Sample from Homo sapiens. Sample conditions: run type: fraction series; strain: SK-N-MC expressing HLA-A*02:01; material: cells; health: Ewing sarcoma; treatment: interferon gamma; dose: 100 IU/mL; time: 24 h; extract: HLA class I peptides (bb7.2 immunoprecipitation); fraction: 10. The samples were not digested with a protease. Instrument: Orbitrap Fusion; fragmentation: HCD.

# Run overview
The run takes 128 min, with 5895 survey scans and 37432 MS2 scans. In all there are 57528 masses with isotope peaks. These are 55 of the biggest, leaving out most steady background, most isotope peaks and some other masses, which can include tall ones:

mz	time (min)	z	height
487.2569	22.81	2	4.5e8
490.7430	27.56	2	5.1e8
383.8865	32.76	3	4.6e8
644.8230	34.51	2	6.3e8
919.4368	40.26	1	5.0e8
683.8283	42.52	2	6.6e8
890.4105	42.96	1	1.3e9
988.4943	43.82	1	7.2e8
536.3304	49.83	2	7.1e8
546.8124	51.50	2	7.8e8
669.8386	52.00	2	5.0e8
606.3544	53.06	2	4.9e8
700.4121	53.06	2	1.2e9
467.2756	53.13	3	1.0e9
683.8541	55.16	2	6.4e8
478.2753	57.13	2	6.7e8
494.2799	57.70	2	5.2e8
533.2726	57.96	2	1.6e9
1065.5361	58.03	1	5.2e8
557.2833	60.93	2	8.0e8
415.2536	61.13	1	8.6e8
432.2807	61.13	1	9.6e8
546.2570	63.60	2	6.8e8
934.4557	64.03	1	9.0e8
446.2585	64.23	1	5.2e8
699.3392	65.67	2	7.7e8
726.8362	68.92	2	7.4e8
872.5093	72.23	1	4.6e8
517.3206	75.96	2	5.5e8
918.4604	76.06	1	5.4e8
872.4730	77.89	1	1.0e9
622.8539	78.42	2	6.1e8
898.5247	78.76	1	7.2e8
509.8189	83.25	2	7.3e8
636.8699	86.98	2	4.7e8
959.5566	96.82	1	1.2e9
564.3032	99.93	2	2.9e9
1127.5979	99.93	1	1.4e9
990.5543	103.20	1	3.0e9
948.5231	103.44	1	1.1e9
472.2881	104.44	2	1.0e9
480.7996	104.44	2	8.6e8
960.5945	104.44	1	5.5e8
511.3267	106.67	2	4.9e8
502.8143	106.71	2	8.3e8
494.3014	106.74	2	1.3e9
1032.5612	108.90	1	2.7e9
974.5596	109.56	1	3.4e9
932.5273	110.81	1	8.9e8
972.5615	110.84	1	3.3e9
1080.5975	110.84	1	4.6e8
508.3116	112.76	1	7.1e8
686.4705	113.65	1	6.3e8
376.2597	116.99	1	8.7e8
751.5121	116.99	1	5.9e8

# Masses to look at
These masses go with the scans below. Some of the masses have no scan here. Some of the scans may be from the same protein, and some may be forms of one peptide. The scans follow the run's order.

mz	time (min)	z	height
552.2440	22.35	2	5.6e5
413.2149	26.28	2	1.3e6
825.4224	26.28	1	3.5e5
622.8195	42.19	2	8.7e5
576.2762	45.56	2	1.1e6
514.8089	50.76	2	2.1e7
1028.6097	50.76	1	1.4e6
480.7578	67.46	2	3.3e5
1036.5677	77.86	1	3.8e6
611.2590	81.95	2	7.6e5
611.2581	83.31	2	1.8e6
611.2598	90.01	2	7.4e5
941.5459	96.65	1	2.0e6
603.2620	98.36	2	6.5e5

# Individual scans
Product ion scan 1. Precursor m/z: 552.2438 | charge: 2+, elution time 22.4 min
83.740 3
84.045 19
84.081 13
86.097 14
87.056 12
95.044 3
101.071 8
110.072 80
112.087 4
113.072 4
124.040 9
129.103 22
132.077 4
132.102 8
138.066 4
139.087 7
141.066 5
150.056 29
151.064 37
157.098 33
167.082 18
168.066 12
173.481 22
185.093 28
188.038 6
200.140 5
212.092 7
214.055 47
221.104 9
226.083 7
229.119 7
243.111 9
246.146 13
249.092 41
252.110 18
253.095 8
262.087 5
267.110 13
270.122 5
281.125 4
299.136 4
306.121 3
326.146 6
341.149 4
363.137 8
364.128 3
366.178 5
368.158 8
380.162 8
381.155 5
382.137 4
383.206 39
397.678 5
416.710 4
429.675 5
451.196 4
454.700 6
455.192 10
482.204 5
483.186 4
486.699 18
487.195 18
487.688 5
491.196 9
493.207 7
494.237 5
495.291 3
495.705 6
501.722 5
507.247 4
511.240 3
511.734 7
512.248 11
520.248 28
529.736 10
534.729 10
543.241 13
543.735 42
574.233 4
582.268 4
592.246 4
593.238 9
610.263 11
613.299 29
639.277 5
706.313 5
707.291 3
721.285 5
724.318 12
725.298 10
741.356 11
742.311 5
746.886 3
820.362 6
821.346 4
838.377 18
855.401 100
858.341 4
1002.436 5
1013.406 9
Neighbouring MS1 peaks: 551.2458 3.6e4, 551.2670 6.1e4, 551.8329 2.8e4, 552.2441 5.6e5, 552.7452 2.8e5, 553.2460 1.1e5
Sequences that fit: {"TM(+15.99)NQTEHNL": 0.99}
Assignments: 132.102 y1, 246.146 y2, 383.206 y3, 512.248 y4, 613.299 y5, 741.356 y6, 855.401 y7, 1002.436 y8, 501.722 y8^2+, 249.092 b2, 363.137 b3, 491.196 b4, 592.246 b5, 721.285 b6, 858.341 b7, 429.675 b7^2+, 486.699 b8^2+, 229.119 y2-NH3, 366.178 y3-NH3, 494.237 y4-H2O, 838.377 y7-NH3, 493.207 y8-NH3^2+, 185.093 b2-CH4SO, 299.136 b3-CH4SO, 574.233 b5-H2O, 520.248 precursor-CH4SO^2+, 543.241 precursor-H2O^2+, 543.735 precursor-NH3^2+, 243.111 NQ internal, 252.110 HN internal, 262.087 M(+15.99)N internal, 267.110 EH internal, 368.158 TEH internal, 381.155 EHN internal, 482.204 TEHN internal, 84.045 E-H2O immonium, 86.097 L/I immonium, 87.056 N immonium, 101.071 Q immonium, 110.072 H immonium

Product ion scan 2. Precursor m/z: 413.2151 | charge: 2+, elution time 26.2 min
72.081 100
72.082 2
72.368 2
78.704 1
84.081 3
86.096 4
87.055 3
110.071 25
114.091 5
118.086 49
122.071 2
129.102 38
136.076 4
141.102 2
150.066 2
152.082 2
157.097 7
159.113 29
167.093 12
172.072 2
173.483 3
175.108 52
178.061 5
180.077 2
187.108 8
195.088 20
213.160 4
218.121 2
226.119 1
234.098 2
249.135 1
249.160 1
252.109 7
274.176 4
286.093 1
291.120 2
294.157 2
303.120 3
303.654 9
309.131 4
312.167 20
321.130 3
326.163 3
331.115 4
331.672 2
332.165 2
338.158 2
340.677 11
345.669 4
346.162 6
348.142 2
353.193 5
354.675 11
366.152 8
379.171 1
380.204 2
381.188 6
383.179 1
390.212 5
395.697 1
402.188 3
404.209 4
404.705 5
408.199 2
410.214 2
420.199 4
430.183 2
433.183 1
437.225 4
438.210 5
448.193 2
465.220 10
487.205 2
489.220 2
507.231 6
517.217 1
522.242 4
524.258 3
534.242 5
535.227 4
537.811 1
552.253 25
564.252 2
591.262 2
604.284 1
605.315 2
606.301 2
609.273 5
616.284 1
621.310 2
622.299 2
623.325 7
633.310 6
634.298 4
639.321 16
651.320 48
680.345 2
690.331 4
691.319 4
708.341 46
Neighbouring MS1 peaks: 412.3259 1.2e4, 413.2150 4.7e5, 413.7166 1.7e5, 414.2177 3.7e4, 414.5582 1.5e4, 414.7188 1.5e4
Sequences that fit: {"SVGHGNVGV": 0.99}
Assignments: 118.086 y1, 175.108 y2, 274.176 y3, 639.321 y7, 187.108 b2, 381.188 b4, 438.210 b5, 552.253 b6, 651.320 b7, 326.163 b7^2+, 708.341 b8, 354.675 b8^2+, 157.097 y2-H2O, 622.299 y7-NH3, 226.119 b3-H2O, 420.199 b5-H2O, 534.242 b6-H2O, 535.227 b6-NH3, 633.310 b7-H2O, 634.298 b7-NH3, 690.331 b8-H2O, 691.319 b8-NH3, 345.669 b8-H2O^2+, 346.162 b8-NH3^2+, 159.113 a2, 353.193 a4, 410.214 a5, 524.258 a6, 623.325 a7, 680.345 a8, 404.209 precursor-H2O^2+, 404.705 precursor-NH3^2+, 167.093 GH-CO internal, 172.072 GN internal, 195.088 GH internal, 252.109 GHG internal, 294.157 VGH internal, 309.131 HGN internal, 366.152 GHGN internal, 408.199 HGNV internal, 72.081 V immonium, 87.055 N immonium, 110.071 H immonium

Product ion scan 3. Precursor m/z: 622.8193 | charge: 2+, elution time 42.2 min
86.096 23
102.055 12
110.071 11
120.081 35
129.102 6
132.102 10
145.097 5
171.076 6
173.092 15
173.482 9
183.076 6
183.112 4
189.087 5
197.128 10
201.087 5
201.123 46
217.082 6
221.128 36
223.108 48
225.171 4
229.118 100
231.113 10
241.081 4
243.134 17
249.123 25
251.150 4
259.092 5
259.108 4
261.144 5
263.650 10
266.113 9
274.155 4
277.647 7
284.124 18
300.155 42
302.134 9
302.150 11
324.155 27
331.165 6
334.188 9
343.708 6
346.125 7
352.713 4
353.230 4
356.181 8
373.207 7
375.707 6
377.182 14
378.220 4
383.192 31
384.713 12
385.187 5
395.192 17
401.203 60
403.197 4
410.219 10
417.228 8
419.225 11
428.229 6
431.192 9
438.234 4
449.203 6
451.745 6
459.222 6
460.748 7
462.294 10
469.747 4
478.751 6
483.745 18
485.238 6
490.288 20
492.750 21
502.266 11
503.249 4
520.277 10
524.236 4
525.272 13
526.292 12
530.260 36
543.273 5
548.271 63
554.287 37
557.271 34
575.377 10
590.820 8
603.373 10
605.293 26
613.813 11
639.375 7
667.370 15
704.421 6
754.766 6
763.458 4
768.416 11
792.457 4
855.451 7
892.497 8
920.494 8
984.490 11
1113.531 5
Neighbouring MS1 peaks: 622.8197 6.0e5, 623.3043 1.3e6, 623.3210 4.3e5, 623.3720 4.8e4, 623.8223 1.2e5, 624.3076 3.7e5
Sequences that fit: {"RLM(+15.99)HLTSEEL": 0.95}
Assignments: 132.102 y1, 261.144 y2, 417.228 b3, 554.287 b4, 667.370 b5, 334.188 b5^2+, 768.416 b6, 384.713 b6^2+, 855.451 b7, 428.229 b7^2+, 984.490 b8, 492.750 b8^2+, 1113.531 b9, 557.271 b9^2+, 243.134 y2-H2O, 353.230 b3-CH4SO, 490.288 b4-CH4SO, 603.373 b5-CH4SO, 704.421 b6-CH4SO, 375.707 b6-H2O^2+, 419.225 b7-H2O^2+, 920.494 b8-CH4SO, 483.745 b8-H2O^2+, 548.271 b9-H2O^2+, 526.292 a4, 639.375 a5, 590.820 precursor-CH4SO^2+, 613.813 precursor-H2O^2+, 346.125 SEE internal, 86.096 L/I immonium, 102.055 E immonium, 110.071 H immonium

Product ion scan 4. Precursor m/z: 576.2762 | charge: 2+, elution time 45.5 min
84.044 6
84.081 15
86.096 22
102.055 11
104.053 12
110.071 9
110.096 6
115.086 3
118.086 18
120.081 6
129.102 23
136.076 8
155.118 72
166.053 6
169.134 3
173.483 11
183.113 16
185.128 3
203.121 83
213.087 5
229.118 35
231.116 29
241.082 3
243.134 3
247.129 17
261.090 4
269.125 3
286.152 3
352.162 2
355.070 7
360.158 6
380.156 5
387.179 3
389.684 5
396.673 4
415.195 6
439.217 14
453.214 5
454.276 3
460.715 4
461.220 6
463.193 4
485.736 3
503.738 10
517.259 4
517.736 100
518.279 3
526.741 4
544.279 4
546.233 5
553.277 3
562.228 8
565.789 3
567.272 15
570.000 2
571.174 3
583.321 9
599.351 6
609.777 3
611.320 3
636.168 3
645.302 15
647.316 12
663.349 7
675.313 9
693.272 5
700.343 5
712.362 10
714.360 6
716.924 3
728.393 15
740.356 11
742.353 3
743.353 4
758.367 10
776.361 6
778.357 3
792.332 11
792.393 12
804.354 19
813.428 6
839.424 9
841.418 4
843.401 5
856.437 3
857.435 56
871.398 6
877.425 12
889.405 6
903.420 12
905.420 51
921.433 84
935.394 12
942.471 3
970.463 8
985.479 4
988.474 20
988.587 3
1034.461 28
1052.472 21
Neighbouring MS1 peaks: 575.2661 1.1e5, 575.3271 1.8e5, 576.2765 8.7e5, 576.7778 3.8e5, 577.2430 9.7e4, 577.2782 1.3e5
Sequences that fit: {"VMEERM(+15.99)IEV": 0.99}
Assignments: 118.086 y1, 247.129 y2, 663.349 y5, 792.393 y6, 921.433 y7, 461.220 y7^2+, 1052.472 y8, 526.741 y8^2+, 231.116 b2, 360.158 b3, 645.302 b5, 792.332 b6, 396.673 b6^2+, 905.420 b7, 453.214 b7^2+, 1034.461 b8, 517.736 b8^2+, 229.118 y2-H2O, 599.351 y5-CH4SO, 728.393 y6-CH4SO, 857.435 y7-CH4SO, 903.420 y7-H2O, 988.474 y8-CH4SO, 841.418 b7-CH4SO, 970.463 b8-CH4SO, 203.121 a2, 877.425 a7, 544.279 precursor-CH4SO^2+, 567.272 precursor-H2O^2+, 243.134 IE internal, 261.090 ME internal, 286.152 ER internal, 415.195 EER internal, 546.233 MEER internal, 562.228 EERM(+15.99) internal, 84.044 E-H2O immonium, 86.096 L/I immonium, 102.055 E immonium, 104.053 M immonium

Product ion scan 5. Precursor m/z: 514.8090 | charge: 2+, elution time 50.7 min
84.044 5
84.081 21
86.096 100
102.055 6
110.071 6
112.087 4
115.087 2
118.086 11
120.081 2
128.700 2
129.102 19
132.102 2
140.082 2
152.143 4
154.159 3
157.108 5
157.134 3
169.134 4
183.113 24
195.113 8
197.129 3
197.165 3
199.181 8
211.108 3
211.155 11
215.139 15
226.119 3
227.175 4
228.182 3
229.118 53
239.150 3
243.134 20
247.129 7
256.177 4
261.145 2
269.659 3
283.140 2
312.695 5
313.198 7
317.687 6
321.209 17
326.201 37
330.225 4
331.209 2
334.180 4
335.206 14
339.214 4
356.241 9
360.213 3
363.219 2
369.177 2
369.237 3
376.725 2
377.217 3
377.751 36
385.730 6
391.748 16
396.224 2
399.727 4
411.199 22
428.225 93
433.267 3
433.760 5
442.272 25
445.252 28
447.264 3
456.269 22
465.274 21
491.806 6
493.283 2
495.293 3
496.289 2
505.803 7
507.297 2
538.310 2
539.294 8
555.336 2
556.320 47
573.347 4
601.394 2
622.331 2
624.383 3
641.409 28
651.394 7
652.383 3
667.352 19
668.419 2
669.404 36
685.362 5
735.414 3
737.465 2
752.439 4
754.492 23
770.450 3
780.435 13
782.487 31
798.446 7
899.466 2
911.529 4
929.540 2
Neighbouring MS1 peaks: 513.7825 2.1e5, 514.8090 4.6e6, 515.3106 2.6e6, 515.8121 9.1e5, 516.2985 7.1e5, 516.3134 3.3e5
Sequences that fit: {"RVGDKLLEV": 0.99}
Assignments: 118.086 y1, 247.129 y2, 360.213 y3, 601.394 y5, 256.177 b2, 313.198 b3, 428.225 b4, 556.320 b5, 669.404 b6, 335.206 b6^2+, 782.487 b7, 391.748 b7^2+, 911.529 b8, 456.269 b8^2+, 229.118 y2-H2O, 239.150 b2-NH3, 411.199 b4-NH3, 538.310 b5-H2O, 539.294 b5-NH3, 269.659 b5-H2O^2+, 651.394 b6-H2O, 652.383 b6-NH3, 326.201 b6-H2O^2+, 447.264 b8-H2O^2+, 228.182 a2, 641.409 a6, 754.492 a7, 505.803 precursor-H2O^2+, 199.181 LL-CO internal, 215.139 LE-CO internal, 227.175 LL internal, 243.134 LE internal, 84.044 E-H2O immonium, 84.081 K-NH3 immonium, 86.096 L/I immonium, 102.055 E immonium, 112.087 R-NH3 immonium

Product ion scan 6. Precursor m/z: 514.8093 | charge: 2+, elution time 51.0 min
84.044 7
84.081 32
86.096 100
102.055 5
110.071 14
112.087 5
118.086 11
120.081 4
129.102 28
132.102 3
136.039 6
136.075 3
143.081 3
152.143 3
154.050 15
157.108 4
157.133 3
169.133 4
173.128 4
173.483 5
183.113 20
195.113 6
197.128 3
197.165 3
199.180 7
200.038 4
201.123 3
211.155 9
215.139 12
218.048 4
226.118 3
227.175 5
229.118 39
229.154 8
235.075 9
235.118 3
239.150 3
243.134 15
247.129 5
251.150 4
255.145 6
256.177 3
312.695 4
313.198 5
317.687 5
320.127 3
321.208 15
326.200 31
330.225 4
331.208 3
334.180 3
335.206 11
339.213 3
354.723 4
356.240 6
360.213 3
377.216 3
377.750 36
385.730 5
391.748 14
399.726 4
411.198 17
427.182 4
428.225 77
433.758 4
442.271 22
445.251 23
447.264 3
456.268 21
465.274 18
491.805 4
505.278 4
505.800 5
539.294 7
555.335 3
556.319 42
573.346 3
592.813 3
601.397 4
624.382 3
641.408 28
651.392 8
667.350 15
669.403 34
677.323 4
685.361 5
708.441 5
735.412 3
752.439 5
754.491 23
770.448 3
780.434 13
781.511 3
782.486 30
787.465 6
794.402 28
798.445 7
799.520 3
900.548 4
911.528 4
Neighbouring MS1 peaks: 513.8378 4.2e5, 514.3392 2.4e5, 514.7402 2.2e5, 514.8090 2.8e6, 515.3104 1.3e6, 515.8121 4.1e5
Same precursor as scan 5 and at about the same time. Recurring here: that scan's b7, b7^2+, b8, b8^2+, y1, y2, y3 and y5.
Sequences that fit: {"RVGDKLLEV": 0.99}
Assignments: 118.086 y1, 247.129 y2, 360.213 y3, 601.397 y5, 256.177 b2, 313.198 b3, 428.225 b4, 556.319 b5, 669.403 b6, 335.206 b6^2+, 782.486 b7, 391.748 b7^2+, 911.528 b8, 456.268 b8^2+, 229.118 y2-H2O, 239.150 b2-NH3, 411.198 b4-NH3, 539.294 b5-NH3, 651.392 b6-H2O, 326.200 b6-H2O^2+, 447.264 b8-H2O^2+, 641.408 a6, 754.491 a7, 505.800 precursor-H2O^2+, 199.180 LL-CO internal, 215.139 LE-CO internal, 227.175 LL internal, 243.134 LE internal, 84.044 E-H2O immonium, 84.081 K-NH3 immonium, 86.096 L/I immonium, 102.055 E immonium, 112.087 R-NH3 immonium

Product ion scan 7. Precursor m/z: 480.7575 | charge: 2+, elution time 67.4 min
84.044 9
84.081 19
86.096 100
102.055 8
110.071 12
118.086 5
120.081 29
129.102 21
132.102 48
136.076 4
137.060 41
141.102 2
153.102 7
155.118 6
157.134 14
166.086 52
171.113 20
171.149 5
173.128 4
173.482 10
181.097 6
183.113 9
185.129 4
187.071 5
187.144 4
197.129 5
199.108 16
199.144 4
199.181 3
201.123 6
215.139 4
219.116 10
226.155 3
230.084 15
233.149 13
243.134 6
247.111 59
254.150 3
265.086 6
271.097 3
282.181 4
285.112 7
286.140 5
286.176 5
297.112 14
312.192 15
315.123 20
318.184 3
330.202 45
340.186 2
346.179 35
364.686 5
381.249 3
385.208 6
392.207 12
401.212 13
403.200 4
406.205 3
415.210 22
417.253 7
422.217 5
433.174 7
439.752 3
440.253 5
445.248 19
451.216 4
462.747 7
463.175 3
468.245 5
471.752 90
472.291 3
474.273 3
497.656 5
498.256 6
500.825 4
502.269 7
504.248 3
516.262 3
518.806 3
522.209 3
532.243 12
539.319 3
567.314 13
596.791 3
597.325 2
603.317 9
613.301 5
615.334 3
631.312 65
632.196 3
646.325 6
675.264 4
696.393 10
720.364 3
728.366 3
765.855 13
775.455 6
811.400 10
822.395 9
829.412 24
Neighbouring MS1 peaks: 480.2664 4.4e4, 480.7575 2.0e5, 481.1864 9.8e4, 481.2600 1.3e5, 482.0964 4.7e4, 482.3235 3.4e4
Sequences that fit: {"VM(+15.99)VVGEPTL": 0.99}
Assignments: 132.102 y1, 233.149 y2, 330.202 y3, 516.262 y5, 615.334 y6, 247.111 b2, 346.179 b3, 445.248 b4, 502.269 b5, 631.312 b6, 728.366 b7, 829.412 b8, 215.139 y2-H2O, 312.192 y3-H2O, 498.256 y5-H2O, 597.325 y6-H2O, 696.393 y7-H2O, 183.113 b2-CH4SO, 282.181 b3-CH4SO, 381.249 b4-CH4SO, 567.314 b6-CH4SO, 613.301 b6-H2O, 811.400 b8-H2O, 219.116 a2, 318.184 a3, 417.253 a4, 474.273 a5, 603.317 a6, 471.752 precursor-H2O^2+, 171.113 PT-CO internal, 171.149 VV-CO internal, 181.097 PT-H2O internal, 187.071 GE internal, 199.108 PT internal, 199.144 VV internal, 286.140 VGE internal, 385.208 VVGE internal, 403.200 M(+15.99)VVG internal, 84.044 E-H2O immonium, 86.096 L/I immonium, 102.055 E immonium

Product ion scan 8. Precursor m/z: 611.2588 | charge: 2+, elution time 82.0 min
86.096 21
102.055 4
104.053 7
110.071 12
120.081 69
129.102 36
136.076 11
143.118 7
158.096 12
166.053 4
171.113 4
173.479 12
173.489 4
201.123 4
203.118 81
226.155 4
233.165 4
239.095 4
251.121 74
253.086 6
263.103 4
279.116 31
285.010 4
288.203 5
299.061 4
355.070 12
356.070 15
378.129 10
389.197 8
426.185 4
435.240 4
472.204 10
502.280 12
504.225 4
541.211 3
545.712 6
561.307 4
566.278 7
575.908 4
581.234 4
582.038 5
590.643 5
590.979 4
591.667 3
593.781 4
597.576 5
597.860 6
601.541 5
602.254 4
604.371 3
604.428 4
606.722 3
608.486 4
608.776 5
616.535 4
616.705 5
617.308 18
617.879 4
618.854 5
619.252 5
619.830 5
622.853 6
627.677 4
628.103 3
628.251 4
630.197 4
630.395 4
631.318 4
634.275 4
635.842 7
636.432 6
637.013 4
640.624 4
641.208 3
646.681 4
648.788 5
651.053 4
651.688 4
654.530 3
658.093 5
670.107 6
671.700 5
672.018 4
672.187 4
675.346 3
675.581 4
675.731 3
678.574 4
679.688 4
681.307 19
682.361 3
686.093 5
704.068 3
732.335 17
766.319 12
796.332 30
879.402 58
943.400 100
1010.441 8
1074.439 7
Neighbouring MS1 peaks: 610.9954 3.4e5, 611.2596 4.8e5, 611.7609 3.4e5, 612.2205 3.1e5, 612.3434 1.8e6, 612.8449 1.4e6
Sequences that fit: {"FMFDDMM(+15.99)RI": 0.95}
Assignments: 288.203 y2, 435.240 y3, 566.278 y4, 681.307 y5, 796.332 y6, 943.400 y7, 472.204 y7^2+, 1074.439 y8, 279.116 b2, 426.185 b3, 541.211 b4, 545.712 b8^2+, 502.280 y4-CH4SO, 617.308 y5-CH4SO, 732.335 y6-CH4SO, 879.402 y7-CH4SO, 1010.441 y8-CH4SO, 251.121 a2, 602.254 precursor-H2O^2+, 378.129 FDD internal, 86.096 L/I immonium, 104.053 M immonium, 120.081 F immonium

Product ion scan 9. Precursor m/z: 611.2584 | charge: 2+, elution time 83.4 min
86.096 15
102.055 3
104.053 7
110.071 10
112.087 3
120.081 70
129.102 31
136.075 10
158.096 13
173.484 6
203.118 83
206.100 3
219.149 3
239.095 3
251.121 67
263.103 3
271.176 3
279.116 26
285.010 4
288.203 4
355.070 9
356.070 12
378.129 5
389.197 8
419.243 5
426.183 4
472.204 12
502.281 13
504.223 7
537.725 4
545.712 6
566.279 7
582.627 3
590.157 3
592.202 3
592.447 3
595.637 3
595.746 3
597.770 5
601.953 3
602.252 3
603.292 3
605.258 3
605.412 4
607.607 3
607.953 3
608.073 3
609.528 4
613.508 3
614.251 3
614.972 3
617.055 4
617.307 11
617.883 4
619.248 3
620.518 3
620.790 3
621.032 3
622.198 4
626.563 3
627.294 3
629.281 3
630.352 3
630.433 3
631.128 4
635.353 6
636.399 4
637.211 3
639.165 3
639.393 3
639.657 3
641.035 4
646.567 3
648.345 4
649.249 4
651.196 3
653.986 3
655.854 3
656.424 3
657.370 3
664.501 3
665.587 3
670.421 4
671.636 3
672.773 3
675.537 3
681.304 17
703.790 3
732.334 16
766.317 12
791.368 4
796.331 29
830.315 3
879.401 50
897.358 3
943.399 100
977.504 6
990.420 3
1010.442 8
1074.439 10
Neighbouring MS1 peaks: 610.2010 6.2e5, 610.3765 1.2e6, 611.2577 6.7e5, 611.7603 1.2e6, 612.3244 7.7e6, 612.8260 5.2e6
Same precursor as scan 8. A modification may sit on another residue here, which would move the fragments between the two sites. Recurring here: scan 8's b8^2+, y2, y4, y5, y6, y7, y7^2+ and y8.
Sequences that fit: {"FMFDDM(+15.99)MRI": 0.95}
Assignments: 288.203 y2, 419.243 y3, 566.279 y4, 681.304 y5, 796.331 y6, 943.399 y7, 472.204 y7^2+, 1074.439 y8, 537.725 y8^2+, 279.116 b2, 426.183 b3, 545.712 b8^2+, 271.176 y2-NH3, 502.281 y4-CH4SO, 617.307 y5-CH4SO, 732.334 y6-CH4SO, 879.401 y7-CH4SO, 1010.442 y8-CH4SO, 251.121 a2, 602.252 precursor-H2O^2+, 263.103 FD internal, 378.129 FDD internal, 86.096 L/I immonium, 104.053 M immonium, 112.087 R-NH3 immonium, 120.081 F immonium

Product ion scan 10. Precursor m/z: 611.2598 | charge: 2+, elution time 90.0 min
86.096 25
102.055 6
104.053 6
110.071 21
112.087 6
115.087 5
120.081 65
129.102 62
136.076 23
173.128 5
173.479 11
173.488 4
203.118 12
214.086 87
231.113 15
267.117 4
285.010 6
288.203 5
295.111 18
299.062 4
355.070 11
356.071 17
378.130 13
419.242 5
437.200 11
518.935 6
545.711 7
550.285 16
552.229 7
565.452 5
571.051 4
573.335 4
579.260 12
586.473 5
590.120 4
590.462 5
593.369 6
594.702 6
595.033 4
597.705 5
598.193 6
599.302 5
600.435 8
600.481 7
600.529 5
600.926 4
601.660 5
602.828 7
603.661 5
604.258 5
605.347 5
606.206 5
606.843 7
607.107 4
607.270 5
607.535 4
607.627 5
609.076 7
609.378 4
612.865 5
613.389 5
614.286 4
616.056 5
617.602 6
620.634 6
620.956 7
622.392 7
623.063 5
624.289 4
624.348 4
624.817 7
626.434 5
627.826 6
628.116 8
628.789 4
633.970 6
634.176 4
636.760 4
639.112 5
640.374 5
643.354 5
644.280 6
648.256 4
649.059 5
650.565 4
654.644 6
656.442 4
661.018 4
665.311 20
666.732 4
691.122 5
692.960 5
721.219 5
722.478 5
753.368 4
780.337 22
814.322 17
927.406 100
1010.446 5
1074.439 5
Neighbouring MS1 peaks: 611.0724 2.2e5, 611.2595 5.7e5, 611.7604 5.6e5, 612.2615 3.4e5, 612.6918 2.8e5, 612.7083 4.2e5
The same precursor as scan 8, but 8 min later. A modification may sit on another residue here, which would move the fragments between the two sites. Shared peaks include scan 8's b8^2+, y2 and y8.
Sequences that fit: {"FM(+15.99)FDDMMRI": 0.99}
Assignments: 288.203 y2, 419.242 y3, 550.285 y4, 665.311 y5, 780.337 y6, 927.406 y7, 1074.439 y8, 295.111 b2, 545.711 b8^2+, 1010.446 y8-CH4SO, 231.113 b2-CH4SO, 267.117 a2, 579.260 precursor-CH4SO^2+, 378.130 FDD internal, 86.096 L/I immonium, 104.053 M immonium, 112.087 R-NH3 immonium, 120.081 F immonium

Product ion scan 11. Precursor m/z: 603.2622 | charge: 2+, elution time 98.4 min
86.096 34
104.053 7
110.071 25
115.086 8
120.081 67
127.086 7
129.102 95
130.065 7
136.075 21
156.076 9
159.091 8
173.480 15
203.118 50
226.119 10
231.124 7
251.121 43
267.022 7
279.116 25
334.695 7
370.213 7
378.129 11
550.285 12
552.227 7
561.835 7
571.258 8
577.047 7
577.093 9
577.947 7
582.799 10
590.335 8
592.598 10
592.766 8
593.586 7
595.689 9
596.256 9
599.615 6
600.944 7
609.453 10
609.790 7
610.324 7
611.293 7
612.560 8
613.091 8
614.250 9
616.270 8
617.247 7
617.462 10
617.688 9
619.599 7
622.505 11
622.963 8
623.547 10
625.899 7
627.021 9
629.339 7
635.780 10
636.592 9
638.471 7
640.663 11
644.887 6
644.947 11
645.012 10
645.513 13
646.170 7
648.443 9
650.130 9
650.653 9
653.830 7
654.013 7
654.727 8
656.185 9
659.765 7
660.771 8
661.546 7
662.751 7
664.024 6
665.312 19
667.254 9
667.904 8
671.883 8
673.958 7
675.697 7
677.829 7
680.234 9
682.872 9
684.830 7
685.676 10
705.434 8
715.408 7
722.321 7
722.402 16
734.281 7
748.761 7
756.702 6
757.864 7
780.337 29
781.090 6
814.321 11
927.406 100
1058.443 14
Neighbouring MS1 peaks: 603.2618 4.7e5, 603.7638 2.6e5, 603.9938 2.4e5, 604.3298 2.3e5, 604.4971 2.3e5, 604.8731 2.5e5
Against scan 9, this peptide measures about 15.99 Da lighter. The peaks in common include scan 9's b2. Moved by the same mass: scan 9's y4 to 550.285, y5 to 665.312, y6 to 780.337, y7 to 927.406, y8 to 1058.443.
Sequences that fit: {"FMFDDMMRI": 0.99}
Assignments: 550.285 y4, 665.312 y5, 780.337 y6, 927.406 y7, 1058.443 y8, 279.116 b2, 251.121 a2, 378.129 FDD internal, 86.096 L/I immonium, 104.053 M immonium, 120.081 F immonium

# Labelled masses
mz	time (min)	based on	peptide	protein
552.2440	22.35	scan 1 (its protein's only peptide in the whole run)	TM(+15.99)NQTEHNL	GPR180 (rests on one peptide)
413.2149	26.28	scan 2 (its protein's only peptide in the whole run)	SVGHGNVGV	LOXHD1 (rests on one peptide)
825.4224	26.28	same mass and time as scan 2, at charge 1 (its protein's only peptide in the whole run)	SVGHGNVGV	LOXHD1 (rests on one peptide)
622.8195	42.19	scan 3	RLM(+15.99)HLTSEEL	NUDCD1
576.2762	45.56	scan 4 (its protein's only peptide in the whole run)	VMEERM(+15.99)IEV	NIN (rests on one peptide)
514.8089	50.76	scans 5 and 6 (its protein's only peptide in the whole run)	RVGDKLLEV	SCRIB (rests on one peptide)
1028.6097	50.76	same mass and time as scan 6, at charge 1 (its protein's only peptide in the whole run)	RVGDKLLEV	SCRIB (rests on one peptide)
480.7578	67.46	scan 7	VM(+15.99)VVGEPTL	LDB1 (or a close relative)
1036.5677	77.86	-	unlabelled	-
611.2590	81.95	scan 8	FMFDDMM(+15.99)RI	LDB1
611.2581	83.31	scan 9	FMFDDM(+15.99)MRI	LDB1
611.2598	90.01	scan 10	FM(+15.99)FDDMMRI	LDB1
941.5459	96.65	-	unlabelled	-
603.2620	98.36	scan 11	FMFDDMMRI	LDB1

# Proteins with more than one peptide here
- Scans 7, 8, 9, 10 and 11: 2 peptides of LIM domain-binding protein 1 (LDB1, Q86U70). These scans cover residues 186-194 and 337-345 of its 411 residues. 1 of the peptides could also come from a close relative.